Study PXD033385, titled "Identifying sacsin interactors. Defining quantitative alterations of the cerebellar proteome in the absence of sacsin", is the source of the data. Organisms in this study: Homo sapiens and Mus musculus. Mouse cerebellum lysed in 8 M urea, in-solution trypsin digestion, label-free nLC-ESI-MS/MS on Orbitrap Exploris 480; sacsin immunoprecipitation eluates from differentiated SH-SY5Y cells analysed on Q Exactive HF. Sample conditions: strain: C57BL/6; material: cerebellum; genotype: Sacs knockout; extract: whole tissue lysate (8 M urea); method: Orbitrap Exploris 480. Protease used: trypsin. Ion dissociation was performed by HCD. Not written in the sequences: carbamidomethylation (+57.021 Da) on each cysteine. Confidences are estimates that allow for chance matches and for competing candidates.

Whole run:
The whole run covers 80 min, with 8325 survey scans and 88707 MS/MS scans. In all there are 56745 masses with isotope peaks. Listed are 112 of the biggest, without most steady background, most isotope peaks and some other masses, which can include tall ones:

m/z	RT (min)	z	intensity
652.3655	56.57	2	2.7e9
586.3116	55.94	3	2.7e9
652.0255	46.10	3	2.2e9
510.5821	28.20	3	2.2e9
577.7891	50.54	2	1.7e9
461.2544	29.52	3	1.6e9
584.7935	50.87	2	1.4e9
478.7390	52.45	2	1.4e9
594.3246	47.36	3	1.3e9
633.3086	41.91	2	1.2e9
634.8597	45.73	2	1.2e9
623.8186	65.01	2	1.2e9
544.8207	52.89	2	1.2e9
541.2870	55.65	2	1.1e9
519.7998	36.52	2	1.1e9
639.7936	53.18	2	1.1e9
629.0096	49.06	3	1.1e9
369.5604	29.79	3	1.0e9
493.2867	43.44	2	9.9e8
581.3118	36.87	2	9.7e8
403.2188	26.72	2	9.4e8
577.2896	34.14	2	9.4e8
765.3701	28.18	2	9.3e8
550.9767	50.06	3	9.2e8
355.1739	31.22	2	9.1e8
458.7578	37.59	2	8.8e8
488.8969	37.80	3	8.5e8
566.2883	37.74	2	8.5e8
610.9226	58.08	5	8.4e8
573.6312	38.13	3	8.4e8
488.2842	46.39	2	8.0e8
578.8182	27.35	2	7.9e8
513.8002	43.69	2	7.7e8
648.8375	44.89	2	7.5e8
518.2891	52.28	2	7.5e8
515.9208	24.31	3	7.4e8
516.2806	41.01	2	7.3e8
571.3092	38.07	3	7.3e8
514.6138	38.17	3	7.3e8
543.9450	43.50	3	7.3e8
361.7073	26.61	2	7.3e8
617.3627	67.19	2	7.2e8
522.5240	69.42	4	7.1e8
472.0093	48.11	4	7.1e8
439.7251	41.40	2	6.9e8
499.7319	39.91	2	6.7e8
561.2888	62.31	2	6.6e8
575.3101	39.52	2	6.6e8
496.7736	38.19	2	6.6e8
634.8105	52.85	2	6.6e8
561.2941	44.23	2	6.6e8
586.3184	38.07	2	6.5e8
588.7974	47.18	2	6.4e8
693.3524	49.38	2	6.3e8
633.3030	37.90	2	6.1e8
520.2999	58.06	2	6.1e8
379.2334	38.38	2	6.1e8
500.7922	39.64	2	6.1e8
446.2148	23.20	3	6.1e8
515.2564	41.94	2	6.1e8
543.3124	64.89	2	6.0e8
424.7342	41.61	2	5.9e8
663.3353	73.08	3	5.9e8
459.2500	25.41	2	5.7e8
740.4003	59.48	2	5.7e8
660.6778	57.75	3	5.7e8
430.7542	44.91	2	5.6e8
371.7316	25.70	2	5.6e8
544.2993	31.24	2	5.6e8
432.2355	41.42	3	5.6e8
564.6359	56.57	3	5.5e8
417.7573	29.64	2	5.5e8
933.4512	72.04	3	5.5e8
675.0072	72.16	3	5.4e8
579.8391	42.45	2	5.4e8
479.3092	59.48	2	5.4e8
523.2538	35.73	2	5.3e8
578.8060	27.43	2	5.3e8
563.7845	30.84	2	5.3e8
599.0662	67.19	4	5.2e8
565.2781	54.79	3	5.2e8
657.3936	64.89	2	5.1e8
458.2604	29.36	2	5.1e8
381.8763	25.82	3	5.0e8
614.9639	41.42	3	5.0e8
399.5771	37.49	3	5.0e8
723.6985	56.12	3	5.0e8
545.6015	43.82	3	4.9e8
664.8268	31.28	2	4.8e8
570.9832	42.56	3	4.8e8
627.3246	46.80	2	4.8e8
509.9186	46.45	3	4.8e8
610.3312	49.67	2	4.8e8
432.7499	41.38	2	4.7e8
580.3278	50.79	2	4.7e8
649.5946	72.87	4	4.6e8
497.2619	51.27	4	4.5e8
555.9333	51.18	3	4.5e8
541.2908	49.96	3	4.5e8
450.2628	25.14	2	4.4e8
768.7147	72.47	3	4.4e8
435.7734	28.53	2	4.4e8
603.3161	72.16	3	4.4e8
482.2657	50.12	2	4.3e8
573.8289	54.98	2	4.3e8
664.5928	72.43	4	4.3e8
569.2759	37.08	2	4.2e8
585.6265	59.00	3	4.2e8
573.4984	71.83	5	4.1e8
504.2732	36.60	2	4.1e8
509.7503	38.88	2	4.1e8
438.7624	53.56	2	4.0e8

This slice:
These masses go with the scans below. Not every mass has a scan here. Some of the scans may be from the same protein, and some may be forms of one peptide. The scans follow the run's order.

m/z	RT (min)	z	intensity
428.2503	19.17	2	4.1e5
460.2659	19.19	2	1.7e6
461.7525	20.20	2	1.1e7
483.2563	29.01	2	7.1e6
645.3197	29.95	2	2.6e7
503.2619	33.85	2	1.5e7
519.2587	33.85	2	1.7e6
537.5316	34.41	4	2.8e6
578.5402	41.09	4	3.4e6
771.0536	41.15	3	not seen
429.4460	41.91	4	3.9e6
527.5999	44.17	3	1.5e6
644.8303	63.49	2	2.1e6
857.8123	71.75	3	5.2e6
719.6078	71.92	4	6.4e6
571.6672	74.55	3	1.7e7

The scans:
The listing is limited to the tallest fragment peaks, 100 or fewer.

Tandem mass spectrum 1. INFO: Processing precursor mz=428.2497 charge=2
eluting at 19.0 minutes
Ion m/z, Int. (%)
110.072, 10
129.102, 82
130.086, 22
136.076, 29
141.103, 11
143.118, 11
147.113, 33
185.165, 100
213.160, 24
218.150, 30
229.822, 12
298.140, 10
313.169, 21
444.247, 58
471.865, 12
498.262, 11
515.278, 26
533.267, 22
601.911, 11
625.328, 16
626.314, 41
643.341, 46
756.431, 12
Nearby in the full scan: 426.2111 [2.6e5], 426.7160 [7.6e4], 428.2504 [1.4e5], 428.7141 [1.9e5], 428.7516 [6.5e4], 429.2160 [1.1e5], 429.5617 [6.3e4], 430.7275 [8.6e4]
Labelled peaks: 147.113 = y_1 +K; 218.150 = y_2 +A; 444.247 = y_4 +PE; 515.278 = y_5 +A; 643.341 = y_6 +Q; 756.431 = y_7 +I; 213.160 = b_2 +VI; 129.102 = y_1-18; 130.086 = y_1-17; 498.262 = y_5-17; 625.328 = y_6-18; 626.314 = y_6-17; 313.169 = y_6-18^2; 185.165 = a_2; 298.140 = internal APE
Candidates:
  VIQAPEAK, probability 0.99
From: Importin-5 (Ipo5, Q8BKC5)

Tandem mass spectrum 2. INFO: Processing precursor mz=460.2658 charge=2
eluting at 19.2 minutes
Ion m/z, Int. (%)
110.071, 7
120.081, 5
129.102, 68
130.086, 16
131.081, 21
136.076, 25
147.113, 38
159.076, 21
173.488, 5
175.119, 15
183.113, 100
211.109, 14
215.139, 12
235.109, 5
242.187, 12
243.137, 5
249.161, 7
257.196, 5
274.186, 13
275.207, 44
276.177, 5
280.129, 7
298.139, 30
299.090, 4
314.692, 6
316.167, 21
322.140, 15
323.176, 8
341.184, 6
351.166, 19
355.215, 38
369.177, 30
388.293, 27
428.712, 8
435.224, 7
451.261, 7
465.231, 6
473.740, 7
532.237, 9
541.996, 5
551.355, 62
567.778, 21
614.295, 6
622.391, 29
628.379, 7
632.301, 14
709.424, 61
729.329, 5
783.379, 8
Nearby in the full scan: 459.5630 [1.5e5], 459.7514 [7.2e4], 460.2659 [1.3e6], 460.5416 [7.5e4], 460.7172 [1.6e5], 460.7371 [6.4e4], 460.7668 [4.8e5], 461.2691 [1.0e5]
Labelled peaks: 147.113 = y_1 +K; 275.207 = y_2 +K; 388.293 = y_3 +I; 551.355 = y_4 +Y; 276.177 = y_4^2; 622.391 = y_5 +A; 709.424 = y_6 +S; 355.215 = y_6^2; 211.109 = b_2 +[-18.0106]-EV; 298.139 = b_3 +S; 369.177 = b_4 +A; 532.237 = b_5 +Y; 129.102 = y_1-18; 130.086 = y_1-17; 257.196 = y_2-18; 280.129 = b_3-18; 351.166 = b_4-18; 183.113 = a_2; 341.184 = a_4; 451.261 = precursor-18^2; 131.081 = internal SA-28; 159.076 = internal SA; 235.109 = internal AY; 242.187 = internal IK; 322.140 = internal SAY; 435.224 = internal SAYI; 136.076 = imm. Y
Candidates:
  [-18.0106]-EVSAYIKK, probability 0.75
  anything else, probability 0.25
From: Elongation factor 1-alpha 2 (Eef1a2, P62631), if the peptide is right

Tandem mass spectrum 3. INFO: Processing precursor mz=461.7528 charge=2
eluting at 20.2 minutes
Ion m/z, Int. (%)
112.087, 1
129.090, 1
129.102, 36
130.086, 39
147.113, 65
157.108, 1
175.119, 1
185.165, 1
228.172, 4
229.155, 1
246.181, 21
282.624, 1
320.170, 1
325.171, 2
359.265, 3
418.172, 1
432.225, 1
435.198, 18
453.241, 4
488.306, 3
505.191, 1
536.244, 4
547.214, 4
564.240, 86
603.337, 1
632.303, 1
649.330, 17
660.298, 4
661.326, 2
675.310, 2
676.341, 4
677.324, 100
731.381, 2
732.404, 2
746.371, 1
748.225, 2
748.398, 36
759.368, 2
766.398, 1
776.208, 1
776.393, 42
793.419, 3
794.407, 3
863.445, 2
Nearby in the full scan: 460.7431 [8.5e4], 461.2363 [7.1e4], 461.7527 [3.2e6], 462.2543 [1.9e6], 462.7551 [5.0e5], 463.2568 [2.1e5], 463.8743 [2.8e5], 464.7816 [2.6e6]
Labelled peaks: 147.113 = y_1 +K; 246.181 = y_2 +V; 359.265 = y_3 +I; 488.306 = y_4 +E; 603.337 = y_5 +D; 766.398 = y_6 +Y; 320.170 = b_2 +RY; 435.198 = b_3 +D; 564.240 = b_4 +E; 282.624 = b_4^2; 677.324 = b_5 +I; 776.393 = b_6 +V; 129.102 = y_1-18; 130.086 = y_1-17; 228.172 = y_2-18; 229.155 = y_2-17; 418.172 = b_3-17; 547.214 = b_4-17; 660.298 = b_5-17; 759.368 = b_6-17; 536.244 = a_4; 649.330 = a_5; 748.398 = a_6; 453.241 = precursor-17^2; 112.087 = imm. R-17
Candidates:
  RYDEIVK, probability 0.99
From: Elongation factor 1-alpha 2 (Eef1a2, P62631)

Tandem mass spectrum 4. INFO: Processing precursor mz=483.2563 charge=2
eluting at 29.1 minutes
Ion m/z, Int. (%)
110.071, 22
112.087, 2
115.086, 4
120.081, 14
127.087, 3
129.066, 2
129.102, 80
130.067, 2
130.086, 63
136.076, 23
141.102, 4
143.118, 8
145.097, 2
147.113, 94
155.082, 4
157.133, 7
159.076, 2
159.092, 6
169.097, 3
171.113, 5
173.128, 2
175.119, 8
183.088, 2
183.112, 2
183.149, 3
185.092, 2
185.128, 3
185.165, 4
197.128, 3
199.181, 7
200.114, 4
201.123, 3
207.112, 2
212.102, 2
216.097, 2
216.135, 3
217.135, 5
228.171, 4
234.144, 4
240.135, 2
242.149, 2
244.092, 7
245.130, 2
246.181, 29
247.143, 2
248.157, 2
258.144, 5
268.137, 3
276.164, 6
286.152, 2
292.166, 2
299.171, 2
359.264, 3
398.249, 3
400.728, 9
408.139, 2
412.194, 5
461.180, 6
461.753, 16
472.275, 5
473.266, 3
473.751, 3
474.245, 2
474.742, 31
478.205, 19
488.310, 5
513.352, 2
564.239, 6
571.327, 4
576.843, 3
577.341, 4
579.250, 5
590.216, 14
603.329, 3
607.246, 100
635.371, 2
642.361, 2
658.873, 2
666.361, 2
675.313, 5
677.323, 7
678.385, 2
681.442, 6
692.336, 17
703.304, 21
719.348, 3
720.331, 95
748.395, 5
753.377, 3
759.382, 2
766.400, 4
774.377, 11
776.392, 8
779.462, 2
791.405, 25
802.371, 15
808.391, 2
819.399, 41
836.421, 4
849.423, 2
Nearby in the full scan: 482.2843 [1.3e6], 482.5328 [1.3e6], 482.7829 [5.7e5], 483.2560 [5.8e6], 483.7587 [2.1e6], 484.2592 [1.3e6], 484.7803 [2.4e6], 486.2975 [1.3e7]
Relative to scan 3, this peptide measures about 43.01 Da heavier. Shared peaks include scan 3's y_1, y_2, y_3, y_4, y_5 and y_6. Moved by the same mass: scan 3's b_3 to 478.205, b_4 to 607.246, b_5 to 720.331, b_6 to 819.399.
Labelled peaks: 147.113 = y_1 +K; 246.181 = y_2 +V; 359.264 = y_3 +I; 488.310 = y_4 +E; 603.329 = y_5 +D; 766.400 = y_6 +Y; 200.114 = b_1 +[+43.0058]-R; 478.205 = b_3 +YD; 607.246 = b_4 +E; 720.331 = b_5 +I; 819.399 = b_6 +V; 129.102 = y_1-18; 130.086 = y_1-17; 228.171 = y_2-18; 748.395 = y_6-18; 461.180 = b_3-17; 590.216 = b_4-17; 703.304 = b_5-17; 802.371 = b_6-17; 579.250 = a_4; 692.336 = a_5; 791.405 = a_6; 474.245 = precursor-18^2; 474.742 = precursor-17^2; 408.139 = internal YDE; 112.087 = imm. R-17; 136.076 = imm. Y
Candidates:
  [+43.0058]-RYDEIVK, probability 0.90
From: Elongation factor 1-alpha 2 (Eef1a2, P62631)

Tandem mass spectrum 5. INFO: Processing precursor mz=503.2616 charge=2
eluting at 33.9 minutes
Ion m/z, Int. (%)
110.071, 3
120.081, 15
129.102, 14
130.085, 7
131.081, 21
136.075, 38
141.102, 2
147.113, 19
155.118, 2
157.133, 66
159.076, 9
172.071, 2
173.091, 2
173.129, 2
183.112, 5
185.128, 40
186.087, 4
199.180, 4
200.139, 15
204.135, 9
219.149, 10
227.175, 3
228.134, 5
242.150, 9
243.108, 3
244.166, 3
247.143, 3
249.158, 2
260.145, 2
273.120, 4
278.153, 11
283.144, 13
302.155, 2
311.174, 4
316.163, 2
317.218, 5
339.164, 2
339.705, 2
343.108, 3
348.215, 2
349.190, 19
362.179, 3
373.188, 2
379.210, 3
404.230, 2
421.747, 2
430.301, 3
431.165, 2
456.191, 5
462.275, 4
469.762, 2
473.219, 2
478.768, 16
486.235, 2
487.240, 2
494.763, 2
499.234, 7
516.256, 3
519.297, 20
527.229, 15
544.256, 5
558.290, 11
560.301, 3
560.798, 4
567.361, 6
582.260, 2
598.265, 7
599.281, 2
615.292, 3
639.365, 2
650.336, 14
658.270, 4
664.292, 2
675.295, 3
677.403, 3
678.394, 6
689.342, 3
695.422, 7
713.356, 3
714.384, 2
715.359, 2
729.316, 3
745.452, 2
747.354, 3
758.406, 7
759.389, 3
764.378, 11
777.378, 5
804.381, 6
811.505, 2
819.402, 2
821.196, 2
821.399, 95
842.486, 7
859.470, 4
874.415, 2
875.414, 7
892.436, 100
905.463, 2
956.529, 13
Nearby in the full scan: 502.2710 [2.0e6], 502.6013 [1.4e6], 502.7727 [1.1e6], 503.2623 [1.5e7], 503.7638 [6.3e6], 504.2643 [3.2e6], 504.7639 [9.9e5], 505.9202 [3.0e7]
Labelled peaks: 147.113 = y_1 +K; 278.153 = y_2 +M; 349.190 = y_3 +A; 462.275 = y_4 +L; 519.297 = y_5 +G; 650.336 = y_6 +M; 764.378 = y_7 +N; 821.399 = y_8 +G; 892.436 = y_9 +A; 185.128 = b_2 +IA; 242.150 = b_3 +G; 544.256 = b_6 +NMG; 129.102 = y_1-18; 130.085 = y_1-17; 747.354 = y_7-17; 804.381 = y_8-17; 875.414 = y_9-17; 339.164 = b_4-17; 527.229 = b_6-17; 157.133 = a_2; 516.256 = a_6; 172.071 = internal GN; 243.108 = internal AGN; 302.155 = internal MGL; 373.188 = internal MGLA
Candidates:
  IAGNMGLAMK, probability 0.99
From: Sterol carrier protein 2 (Scp2, P32020)

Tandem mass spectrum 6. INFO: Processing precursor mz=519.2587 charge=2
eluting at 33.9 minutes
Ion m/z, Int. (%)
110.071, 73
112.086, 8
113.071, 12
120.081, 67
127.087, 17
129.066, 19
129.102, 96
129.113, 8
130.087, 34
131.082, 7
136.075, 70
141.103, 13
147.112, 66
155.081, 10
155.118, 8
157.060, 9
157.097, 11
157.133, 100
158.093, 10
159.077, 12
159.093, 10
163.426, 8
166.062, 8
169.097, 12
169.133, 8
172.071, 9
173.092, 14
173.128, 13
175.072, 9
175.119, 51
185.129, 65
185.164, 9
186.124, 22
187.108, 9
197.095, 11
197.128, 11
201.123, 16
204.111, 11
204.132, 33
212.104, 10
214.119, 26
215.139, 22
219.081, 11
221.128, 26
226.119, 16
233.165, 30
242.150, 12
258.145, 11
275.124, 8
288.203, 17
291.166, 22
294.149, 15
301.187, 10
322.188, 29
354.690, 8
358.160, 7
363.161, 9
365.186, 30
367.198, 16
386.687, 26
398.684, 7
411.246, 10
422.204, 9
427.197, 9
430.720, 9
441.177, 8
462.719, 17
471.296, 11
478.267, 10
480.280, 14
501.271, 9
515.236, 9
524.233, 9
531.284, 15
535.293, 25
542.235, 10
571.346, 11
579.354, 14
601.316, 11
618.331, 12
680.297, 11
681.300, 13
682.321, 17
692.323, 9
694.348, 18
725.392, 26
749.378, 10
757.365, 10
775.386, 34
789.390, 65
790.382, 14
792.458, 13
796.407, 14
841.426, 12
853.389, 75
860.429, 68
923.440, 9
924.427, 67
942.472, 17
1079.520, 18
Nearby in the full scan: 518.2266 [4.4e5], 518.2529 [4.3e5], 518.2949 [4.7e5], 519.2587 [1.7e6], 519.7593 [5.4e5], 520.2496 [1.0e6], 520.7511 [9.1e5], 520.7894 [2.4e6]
Compared with scan 5, this peptide measures about 31.99 Da heavier. The peaks in common include that scan's b_2, b_3 and y_1. Shifted by that mass: scan 5's y_6 to 682.321, y_8 to 853.389, y_9 to 924.427.
Labelled peaks: 147.112 = y_1 +K; 294.149 = y_2 +M[+15.9949]; 365.186 = y_3 +A; 478.267 = y_4 +L; 535.293 = y_5 +G; 682.321 = y_6 +M[+15.9949]; 398.684 = y_7^2 +N; 853.389 = y_8 +G; 427.197 = y_8^2; 924.427 = y_9 +A; 462.719 = y_9^2; 185.129 = b_2 +IA; 242.150 = b_3 +G; 129.102 = y_1-18; 130.087 = y_1-17; 301.187 = y_3-64; 618.331 = y_6-64; 789.390 = y_8-64; 860.429 = y_9-64; 430.720 = y_9-64^2; 542.235 = b_6-18; 157.133 = a_2
Candidates:
  IAGNM[+15.9949]GLAM[+15.9949]K, probability 0.99
From: Sterol carrier protein 2 (Scp2, P32020)

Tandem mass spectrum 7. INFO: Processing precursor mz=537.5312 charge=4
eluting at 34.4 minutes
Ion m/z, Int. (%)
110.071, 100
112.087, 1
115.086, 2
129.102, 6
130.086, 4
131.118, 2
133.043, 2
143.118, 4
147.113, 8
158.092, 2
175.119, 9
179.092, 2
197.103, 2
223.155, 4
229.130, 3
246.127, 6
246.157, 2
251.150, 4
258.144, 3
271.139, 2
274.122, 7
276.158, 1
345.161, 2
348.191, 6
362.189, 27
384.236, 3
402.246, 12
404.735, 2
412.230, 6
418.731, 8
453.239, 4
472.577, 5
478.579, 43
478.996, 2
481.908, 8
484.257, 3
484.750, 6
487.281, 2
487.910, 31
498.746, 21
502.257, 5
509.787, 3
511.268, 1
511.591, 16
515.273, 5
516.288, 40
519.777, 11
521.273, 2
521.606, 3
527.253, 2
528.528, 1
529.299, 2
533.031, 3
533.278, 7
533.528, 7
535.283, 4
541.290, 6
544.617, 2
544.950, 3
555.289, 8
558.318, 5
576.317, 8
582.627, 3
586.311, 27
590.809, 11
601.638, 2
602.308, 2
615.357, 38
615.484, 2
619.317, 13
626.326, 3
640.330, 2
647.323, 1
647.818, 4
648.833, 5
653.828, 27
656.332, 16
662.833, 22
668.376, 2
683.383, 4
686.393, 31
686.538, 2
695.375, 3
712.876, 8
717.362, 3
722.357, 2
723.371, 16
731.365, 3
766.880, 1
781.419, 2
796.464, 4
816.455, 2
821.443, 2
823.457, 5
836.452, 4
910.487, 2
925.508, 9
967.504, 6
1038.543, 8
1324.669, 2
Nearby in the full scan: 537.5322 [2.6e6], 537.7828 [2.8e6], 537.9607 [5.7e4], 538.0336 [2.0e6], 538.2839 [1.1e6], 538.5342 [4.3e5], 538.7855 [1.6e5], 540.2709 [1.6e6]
Labelled peaks: 175.119 = y_1 +R; 246.157 = y_2 +A; 402.246 = y_4 +GV; 516.288 = y_5 +N; 615.357 = y_6 +V; 686.393 = y_7 +A; 823.457 = y_8 +H; 412.230 = y_8^2; 910.487 = y_9 +S; 967.504 = y_10 +G; 484.257 = y_10^2; 1038.543 = y_11 +A; 519.777 = y_11^2; 576.317 = y_12^2 +I; 656.332 = y_13^2 +C; 712.876 = y_14^2 +L; 521.273 = y_15^3 +H; 544.950 = y_16^3 +A; 384.236 = b_3 +RIN; 515.273 = b_4 +M; 258.144 = b_4^2; 586.311 = b_5 +A; 723.371 = b_6 +H; 362.189 = b_6^2; 836.452 = b_7 +L; 418.731 = b_7^2; 498.746 = b_8^2 +C; 555.289 = b_9^2 +I; 590.809 = b_10^2 +A; 619.317 = b_11^2 +G; 1324.669 = b_12 +S; 662.833 = b_12^2; 731.365 = b_13^2 +H; 487.910 = b_13^3; 766.880 = b_14^2 +A; 511.591 = b_14^3; 544.617 = b_15^3 +V; 582.627 = b_16^3 +N; 601.638 = b_17^3 +G; 158.092 = y_1-17; 229.130 = y_2-17; 511.268 = y_11-17^2; 647.323 = y_13-18^2; 647.818 = y_13-17^2; 653.828 = b_12-18^2; 722.357 = b_13-18^2; 487.281 = a_4; 558.318 = a_5; 695.375 = a_6; 533.031 = precursor-18^4; 533.278 = precursor-17^4; 223.155 = internal HL-28; 246.127 = internal LC-28; 251.150 = internal HL; 271.139 = internal VNG; 274.122 = internal LC; 345.161 = internal CIA; 110.071 = imm. H; 112.087 = imm. R-17; 133.043 = imm. C(cam); 521.606 = y_15^3 13C; 533.528 = precursor-17^4 13C
Candidates:
  RINMAHLCIAGSHAVNGVAR, probability 0.99
From: Glycogen phosphorylase, muscle form (Pygm, Q9WUB3)

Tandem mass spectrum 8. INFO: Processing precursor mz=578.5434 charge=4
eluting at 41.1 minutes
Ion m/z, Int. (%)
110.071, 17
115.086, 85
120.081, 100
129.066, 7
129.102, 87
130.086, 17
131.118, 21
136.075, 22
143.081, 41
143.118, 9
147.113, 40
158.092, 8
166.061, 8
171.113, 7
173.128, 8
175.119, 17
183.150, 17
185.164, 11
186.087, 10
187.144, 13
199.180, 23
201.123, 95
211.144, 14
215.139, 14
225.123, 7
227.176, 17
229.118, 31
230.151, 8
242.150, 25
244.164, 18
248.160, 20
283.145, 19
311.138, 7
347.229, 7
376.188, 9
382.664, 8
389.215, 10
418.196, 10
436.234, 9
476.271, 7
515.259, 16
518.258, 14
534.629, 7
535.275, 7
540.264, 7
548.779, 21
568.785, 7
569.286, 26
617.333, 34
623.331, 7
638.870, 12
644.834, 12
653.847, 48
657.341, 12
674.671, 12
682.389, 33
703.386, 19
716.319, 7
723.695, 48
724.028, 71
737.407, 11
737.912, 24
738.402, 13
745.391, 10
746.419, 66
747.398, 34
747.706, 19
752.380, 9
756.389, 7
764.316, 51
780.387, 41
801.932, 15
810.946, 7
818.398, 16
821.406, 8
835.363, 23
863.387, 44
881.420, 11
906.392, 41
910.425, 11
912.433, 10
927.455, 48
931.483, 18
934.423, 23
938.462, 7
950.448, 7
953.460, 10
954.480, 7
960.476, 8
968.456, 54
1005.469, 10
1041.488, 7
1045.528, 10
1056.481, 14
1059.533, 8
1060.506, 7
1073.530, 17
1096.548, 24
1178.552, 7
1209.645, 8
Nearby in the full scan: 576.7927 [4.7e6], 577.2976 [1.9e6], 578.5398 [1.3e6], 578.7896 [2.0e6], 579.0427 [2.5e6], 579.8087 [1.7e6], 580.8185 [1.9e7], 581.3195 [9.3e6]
Labelled peaks: 147.113 = y_1 +K; 248.160 = y_2 +T; 347.229 = y_3 +V; 476.271 = y_4 +E; 752.380 = y_6 +EF; 881.420 = y_7 +E; 968.456 = y_8 +S; 1096.548 = y_9 +K; 548.779 = y_9^2; 1209.645 = y_10 +L; 653.847 = y_11^2 +P; 436.234 = y_11^3; 703.386 = y_12^2 +V; 674.671 = y_17^3; 723.695 = y_18^3 +F; 143.081 = b_2 +AA; 906.392 = b_8; 1005.469 = b_9 +V; 780.387 = b_14^2; 129.102 = y_1-18; 130.086 = y_1-17; 230.151 = y_2-18; 950.448 = y_8-18; 540.264 = y_9-17^2; 938.462 = y_16-17^2; 115.086 = a_2; 376.188 = internal FEV; 120.081 = imm. F; 724.028 = y_18^3 13C
Candidates:
  AAFERESDVPLKSEEFEVTK, probability 0.99
From: Myeloid-derived growth factor (Mydgf, Q9CPT4)

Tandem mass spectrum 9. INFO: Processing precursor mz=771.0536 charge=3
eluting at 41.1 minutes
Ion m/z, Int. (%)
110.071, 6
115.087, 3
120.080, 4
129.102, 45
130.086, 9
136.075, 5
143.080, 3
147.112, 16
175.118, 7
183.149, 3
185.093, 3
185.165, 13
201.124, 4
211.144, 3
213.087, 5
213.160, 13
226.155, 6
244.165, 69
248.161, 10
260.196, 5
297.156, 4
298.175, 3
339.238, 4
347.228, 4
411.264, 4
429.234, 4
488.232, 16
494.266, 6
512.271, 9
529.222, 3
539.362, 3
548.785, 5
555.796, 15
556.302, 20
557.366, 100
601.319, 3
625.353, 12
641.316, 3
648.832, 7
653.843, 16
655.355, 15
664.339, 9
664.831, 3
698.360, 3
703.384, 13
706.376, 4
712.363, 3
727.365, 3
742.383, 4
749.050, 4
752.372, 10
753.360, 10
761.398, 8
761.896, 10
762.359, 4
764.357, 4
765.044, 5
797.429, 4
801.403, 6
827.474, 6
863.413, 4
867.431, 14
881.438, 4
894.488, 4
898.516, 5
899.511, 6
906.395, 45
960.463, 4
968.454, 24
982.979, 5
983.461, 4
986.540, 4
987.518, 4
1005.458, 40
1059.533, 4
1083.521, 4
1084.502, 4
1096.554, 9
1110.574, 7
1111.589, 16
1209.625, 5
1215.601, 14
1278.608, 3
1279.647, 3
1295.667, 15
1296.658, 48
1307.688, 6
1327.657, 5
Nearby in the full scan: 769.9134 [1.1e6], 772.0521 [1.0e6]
Same neutral mass as scan 8, in a different charge state and at about the same time. Recurring here: scan 8's y_6, y_7, y_8, y_9, y_9^2, y_10, y_11^2 and y_12^2.
Labelled peaks: 147.112 = y_1 +K; 248.161 = y_2 +T; 347.228 = y_3 +V; 752.372 = y_6 +EFE; 881.438 = y_7 +E; 968.454 = y_8 +S; 1096.554 = y_9 +K; 548.785 = y_9^2; 1209.625 = y_10 +L; 653.843 = y_11^2 +P; 703.384 = y_12^2 +V; 143.080 = b_2 +AA; 906.395 = b_8; 1005.458 = b_9 +V; 1215.601 = b_11 +PL; 982.979 = b_17^2; 129.102 = y_1-18; 130.086 = y_1-17; 863.413 = y_7-18; 1084.502 = b_10-18; 115.087 = a_2; 765.044 = precursor-18^3; 339.238 = internal PLK; 120.080 = imm. F
Candidates:
  AAFERESDVPLKSEEFEVTK, probability 0.99
From: Myeloid-derived growth factor (Mydgf, Q9CPT4)

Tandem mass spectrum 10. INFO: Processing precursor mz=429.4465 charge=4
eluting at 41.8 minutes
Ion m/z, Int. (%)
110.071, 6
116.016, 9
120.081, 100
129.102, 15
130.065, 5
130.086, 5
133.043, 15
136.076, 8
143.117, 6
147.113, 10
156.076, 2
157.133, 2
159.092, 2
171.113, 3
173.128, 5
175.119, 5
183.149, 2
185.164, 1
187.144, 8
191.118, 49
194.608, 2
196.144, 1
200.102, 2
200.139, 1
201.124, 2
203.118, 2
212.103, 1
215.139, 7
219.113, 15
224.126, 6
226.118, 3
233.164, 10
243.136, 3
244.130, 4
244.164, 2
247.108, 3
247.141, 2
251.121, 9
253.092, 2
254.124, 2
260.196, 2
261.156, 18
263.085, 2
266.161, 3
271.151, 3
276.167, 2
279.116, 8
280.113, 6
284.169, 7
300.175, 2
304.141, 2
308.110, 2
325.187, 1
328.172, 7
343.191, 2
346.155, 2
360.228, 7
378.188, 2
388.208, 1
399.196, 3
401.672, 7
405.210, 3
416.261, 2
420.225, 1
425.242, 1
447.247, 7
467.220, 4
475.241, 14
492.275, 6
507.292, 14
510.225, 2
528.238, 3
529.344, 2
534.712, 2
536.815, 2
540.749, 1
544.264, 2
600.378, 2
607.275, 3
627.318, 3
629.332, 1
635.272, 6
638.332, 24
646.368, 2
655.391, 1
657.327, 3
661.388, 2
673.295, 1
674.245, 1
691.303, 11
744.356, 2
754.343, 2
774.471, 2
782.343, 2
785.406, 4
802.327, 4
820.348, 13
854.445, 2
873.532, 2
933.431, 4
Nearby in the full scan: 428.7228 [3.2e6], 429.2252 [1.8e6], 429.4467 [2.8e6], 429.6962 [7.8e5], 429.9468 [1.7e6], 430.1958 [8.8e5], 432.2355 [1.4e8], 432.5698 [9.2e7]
Labelled peaks: 147.113 = y_1 +K; 284.169 = y_2 +H; 399.196 = y_3 +D; 200.102 = y_3^2; 528.238 = y_4 +E; 691.303 = y_5 +Y; 346.155 = y_5^2; 820.348 = y_6 +E; 933.431 = y_7 +L; 467.220 = y_7^2; 540.749 = y_8^2 +F; 271.151 = b_2 +NR; 328.172 = b_3 +G; 475.241 = b_4 +F; 635.272 = b_5 +C; 782.343 = b_6 +F; 129.102 = y_1-18; 130.086 = y_1-17; 266.161 = y_2-18; 510.225 = y_4-18; 673.295 = y_5-18; 802.327 = y_6-18; 401.672 = y_6-18^2; 254.124 = b_2-17; 156.076 = b_3-17^2; 300.175 = a_3; 447.247 = a_4; 607.275 = a_5; 754.343 = a_6; 110.071 = imm. H; 120.081 = imm. F; 133.043 = imm. C(cam); 136.076 = imm. Y
Candidates:
  NRGFCFLEYEDHK, probability 0.99
From: Heterogeneous nuclear ribonucleoprotein R (HNRNPR, O43390, Homo sapiens) (or a close relative)

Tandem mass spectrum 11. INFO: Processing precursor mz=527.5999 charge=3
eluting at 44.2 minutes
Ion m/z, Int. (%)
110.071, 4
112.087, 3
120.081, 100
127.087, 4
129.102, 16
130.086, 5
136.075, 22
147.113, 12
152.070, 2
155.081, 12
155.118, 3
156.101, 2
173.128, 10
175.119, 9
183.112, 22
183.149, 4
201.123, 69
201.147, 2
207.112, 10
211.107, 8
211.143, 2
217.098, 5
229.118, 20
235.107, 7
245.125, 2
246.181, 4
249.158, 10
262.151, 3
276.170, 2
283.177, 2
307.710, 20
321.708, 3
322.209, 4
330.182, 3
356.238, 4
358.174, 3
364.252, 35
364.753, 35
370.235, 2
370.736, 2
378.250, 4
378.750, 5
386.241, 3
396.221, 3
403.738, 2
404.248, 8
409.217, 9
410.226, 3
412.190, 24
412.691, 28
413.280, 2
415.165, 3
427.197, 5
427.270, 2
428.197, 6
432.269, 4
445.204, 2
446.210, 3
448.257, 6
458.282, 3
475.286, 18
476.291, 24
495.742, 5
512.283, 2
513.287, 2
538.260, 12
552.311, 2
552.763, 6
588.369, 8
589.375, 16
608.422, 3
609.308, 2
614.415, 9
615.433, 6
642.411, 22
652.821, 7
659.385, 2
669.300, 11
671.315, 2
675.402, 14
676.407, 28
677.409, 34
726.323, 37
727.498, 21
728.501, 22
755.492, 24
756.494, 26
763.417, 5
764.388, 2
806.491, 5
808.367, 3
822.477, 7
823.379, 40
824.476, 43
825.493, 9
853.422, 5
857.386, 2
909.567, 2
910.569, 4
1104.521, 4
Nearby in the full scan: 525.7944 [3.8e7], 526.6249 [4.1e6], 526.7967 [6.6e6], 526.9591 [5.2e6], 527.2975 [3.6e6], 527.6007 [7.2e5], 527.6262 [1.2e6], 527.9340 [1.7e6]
Labelled peaks: 147.113 = y_1 +K; 448.257 = y_4 +PGF; 853.422 = y_8; 495.742 = y_9^2 +H; 1104.521 = y_11 +GG; 552.763 = y_11^2; 609.308 = y_12^2 +I; 652.821 = y_13^2 +S; 129.102 = y_1-18; 130.086 = y_1-17; 276.170 = y_2-18; 249.158 = a_2; 110.071 = imm. H; 120.081 = imm. F; 136.075 = imm. Y
Candidates:
  LYSIGGHGNFSPGFK, probability 0.99
From: Kelch-like protein 11 (Klhl11, Q8CE33)

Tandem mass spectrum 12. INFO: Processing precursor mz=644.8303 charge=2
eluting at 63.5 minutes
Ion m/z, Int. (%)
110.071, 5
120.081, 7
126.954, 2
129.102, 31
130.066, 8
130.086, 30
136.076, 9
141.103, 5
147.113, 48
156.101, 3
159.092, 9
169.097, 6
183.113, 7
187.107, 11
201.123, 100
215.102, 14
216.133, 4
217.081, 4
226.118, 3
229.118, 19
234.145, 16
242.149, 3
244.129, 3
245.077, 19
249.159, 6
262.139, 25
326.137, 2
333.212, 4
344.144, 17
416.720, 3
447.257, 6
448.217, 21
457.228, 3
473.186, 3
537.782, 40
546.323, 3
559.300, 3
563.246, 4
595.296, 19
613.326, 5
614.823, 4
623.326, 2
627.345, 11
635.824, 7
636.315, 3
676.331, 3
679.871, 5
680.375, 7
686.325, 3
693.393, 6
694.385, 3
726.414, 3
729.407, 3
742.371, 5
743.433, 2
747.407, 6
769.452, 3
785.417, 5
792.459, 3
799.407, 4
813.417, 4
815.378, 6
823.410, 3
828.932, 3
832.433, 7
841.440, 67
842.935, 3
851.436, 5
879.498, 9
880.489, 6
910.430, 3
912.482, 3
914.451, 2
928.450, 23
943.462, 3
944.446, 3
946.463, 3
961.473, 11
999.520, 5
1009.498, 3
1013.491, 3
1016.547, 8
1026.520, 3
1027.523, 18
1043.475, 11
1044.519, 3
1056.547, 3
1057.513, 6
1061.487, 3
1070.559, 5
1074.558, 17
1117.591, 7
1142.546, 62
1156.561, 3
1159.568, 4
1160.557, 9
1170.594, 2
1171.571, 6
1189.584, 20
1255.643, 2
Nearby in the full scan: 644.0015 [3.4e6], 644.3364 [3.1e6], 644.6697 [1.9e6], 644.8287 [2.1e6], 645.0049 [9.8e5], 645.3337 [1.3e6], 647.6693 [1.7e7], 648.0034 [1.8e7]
Labelled peaks: 147.113 = y_1 +K; 262.139 = y_2 +D; 448.217 = y_3 +W; 563.246 = y_4 +D; 676.331 = y_5 +L; 832.433 = y_6 +R; 416.720 = y_6^2; 961.473 = y_7 +E; 1074.558 = y_8 +L; 537.782 = y_8^2; 1189.584 = y_9 +D; 595.296 = y_9^2; 215.102 = b_2 +VD; 457.228 = b_4 +LE; 613.326 = b_5 +R; 726.414 = b_6 +L; 841.440 = b_7 +D; 1027.523 = b_8 +W; 1142.546 = b_9 +D; 129.102 = y_1-18; 130.086 = y_1-17; 244.129 = y_2-18; 943.462 = y_7-18; 944.446 = y_7-17; 1056.547 = y_8-18; 1171.571 = y_9-18; 187.107 = a_2; 999.520 = a_8; 635.824 = precursor-18^2; 636.315 = precursor-17^2; 201.123 = internal DL-28; 229.118 = internal DL; 159.092 = imm. W
Candidates:
  VDLERLDWDK, probability 0.99
From: Glycogen phosphorylase, muscle form (Pygm, Q9WUB3)

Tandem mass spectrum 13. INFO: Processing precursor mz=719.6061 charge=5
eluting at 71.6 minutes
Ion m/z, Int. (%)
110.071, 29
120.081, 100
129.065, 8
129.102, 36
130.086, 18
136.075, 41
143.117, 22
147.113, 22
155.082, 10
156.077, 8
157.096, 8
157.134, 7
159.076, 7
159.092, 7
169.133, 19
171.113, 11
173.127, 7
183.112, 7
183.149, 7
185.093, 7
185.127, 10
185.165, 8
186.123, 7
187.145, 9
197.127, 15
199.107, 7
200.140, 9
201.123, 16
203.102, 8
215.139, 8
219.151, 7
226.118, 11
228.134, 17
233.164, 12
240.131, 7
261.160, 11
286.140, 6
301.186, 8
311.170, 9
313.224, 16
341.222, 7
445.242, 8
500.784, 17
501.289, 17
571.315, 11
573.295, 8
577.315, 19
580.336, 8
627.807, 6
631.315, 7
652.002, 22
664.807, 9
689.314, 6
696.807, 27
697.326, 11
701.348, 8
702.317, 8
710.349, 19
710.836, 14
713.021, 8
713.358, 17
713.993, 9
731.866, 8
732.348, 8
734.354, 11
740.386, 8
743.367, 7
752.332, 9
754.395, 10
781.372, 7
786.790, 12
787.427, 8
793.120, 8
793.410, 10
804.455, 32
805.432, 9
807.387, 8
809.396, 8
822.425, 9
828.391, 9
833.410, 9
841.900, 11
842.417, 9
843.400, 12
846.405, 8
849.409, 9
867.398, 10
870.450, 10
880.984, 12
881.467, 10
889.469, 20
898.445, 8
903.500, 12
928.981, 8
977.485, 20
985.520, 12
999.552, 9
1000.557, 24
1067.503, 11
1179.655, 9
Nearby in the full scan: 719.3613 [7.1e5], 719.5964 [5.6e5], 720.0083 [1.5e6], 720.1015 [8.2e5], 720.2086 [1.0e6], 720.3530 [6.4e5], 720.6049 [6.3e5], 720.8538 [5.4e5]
Labelled peaks: 147.113 = y_1 +K; 577.315 = y_5; 804.455 = y_7 +NI; 903.500 = y_8 +V; 1000.557 = y_9 +P; 500.784 = y_9^2; 999.552 = y_28^3; 171.113 = b_2 +IG; 228.134 = b_3 +G; 341.222 = b_4 +I; 129.102 = y_1-18; 130.086 = y_1-17; 787.427 = y_7-17; 580.336 = b_7-18; 1179.655 = b_24-18^2; 143.117 = a_2; 200.140 = a_3; 313.224 = a_4; 311.170 = internal PVN; 120.081 = imm. F; 501.289 = y_9^2 13C
Candidates:
  IGGIGTVPVGRVETGILRPGM[+15.9949]VVTFAPVNITTEVK, probability 0.90
From: Elongation factor 1-alpha 2 (Eef1a2, P62631)

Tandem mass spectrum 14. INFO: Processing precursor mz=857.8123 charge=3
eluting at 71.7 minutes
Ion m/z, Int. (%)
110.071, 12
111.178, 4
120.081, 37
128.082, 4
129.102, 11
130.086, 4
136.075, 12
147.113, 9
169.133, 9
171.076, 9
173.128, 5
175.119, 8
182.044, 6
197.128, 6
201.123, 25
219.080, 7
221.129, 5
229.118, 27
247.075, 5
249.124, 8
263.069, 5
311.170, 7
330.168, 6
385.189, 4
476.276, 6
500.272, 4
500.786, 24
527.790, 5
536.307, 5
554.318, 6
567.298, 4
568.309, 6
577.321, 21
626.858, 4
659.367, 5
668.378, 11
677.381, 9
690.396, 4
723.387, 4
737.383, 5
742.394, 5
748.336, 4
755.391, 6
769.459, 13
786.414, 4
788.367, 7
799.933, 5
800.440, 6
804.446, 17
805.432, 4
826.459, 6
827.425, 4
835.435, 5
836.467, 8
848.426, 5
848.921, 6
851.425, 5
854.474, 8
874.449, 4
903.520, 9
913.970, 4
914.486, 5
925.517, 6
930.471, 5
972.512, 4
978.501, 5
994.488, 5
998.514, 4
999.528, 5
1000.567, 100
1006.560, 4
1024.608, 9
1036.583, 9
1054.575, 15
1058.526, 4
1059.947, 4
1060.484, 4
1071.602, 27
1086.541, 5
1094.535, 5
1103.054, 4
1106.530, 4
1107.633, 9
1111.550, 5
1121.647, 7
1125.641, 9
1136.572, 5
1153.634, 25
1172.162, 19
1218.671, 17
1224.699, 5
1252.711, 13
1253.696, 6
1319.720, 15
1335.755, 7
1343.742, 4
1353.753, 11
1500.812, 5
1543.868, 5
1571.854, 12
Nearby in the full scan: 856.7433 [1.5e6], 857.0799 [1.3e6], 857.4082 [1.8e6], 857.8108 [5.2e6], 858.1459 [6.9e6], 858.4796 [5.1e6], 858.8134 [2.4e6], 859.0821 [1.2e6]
Against scan 13, this peptide measures about 1022.58 Da lighter. Recurring here: that scan's y_1, y_5, y_7, y_8, y_9 and y_9^2.
Labelled peaks: 147.113 = y_1 +K; 476.276 = y_4 +TEV; 577.321 = y_5 +T; 690.396 = y_6 +I; 804.446 = y_7 +N; 903.520 = y_8 +V; 1000.567 = y_9 +P; 500.786 = y_9^2; 1071.602 = y_10 +A; 536.307 = y_10^2; 1218.671 = y_11 +F; 1319.720 = y_12 +T; 1036.583 = y_19^2; 1121.647 = y_21^2 +GI; 1172.162 = y_22^2 +T; 229.118 = b_2 +VE; 330.168 = b_3 +T; 500.272 = b_5 +GI; 769.459 = b_7 +LR; 1054.575 = b_10 +PGM; 527.790 = b_10^2; 1153.634 = b_11 +V; 1252.711 = b_12 +V; 626.858 = b_12^2; 1353.753 = b_13 +T; 677.381 = b_13^2; 1500.812 = b_14 +F; 1571.854 = b_15 +A; 129.102 = y_1-18; 130.086 = y_1-17; 568.309 = b_11-18^2; 1335.755 = b_13-18; 668.378 = b_13-18^2; 742.394 = b_14-17^2; 826.459 = b_16-17^2; 201.123 = a_2; 1125.641 = a_11; 1543.868 = a_15; 169.133 = internal PV-28; 197.128 = internal PV; 221.129 = internal TF-28; 249.124 = internal TF; 311.170 = internal PVN; 385.189 = internal PGMV; 120.081 = imm. F
Candidates:
  VETGILRPGMVVTFAPVNITTEVK, probability 0.99
From: Elongation factor 1-alpha 2 (Eef1a2, P62631)

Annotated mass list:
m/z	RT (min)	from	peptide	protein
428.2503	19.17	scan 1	VIQAPEAK	Ipo5
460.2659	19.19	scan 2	[-18.0106]-EVSAYIKK (uncertain)	Eef1a2, if the peptide is right
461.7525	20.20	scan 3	RYDEIVK	Eef1a2
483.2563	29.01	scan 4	[+43.0058]-RYDEIVK	Eef1a2
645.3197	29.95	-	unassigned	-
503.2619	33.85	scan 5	IAGNMGLAMK	Scp2
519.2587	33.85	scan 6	IAGNM[+15.9949]GLAM[+15.9949]K	Scp2
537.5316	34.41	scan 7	RINMAHLCIAGSHAVNGVAR	Pygm
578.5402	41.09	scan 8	AAFERESDVPLKSEEFEVTK	Mydgf
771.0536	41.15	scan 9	AAFERESDVPLKSEEFEVTK	Mydgf
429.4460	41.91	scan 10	NRGFCFLEYEDHK	HNRNPR (or a close relative)
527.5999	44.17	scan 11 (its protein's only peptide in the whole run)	LYSIGGHGNFSPGFK	Klhl11 (rests on one peptide)
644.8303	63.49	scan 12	VDLERLDWDK	Pygm
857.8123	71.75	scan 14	VETGILRPGMVVTFAPVNITTEVK	Eef1a2
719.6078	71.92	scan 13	IGGIGTVPVGRVETGILRPGM[+15.9949]VVTFAPVNITTEVK	Eef1a2
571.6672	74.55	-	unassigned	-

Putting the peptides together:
- Scans 3, 4, 13 and 14: 3 peptides of Elongation factor 1-alpha 2 (Eef1a2, P62631). These scans cover residues 166-172 and 256-290 of its 463 residues. Scan 2 may belong here too.
- Scans 7 and 12: 2 peptides of Glycogen phosphorylase, muscle form (Pygm, Q9WUB3). These scans cover residues 355-364 and 439-458 of its 842 residues.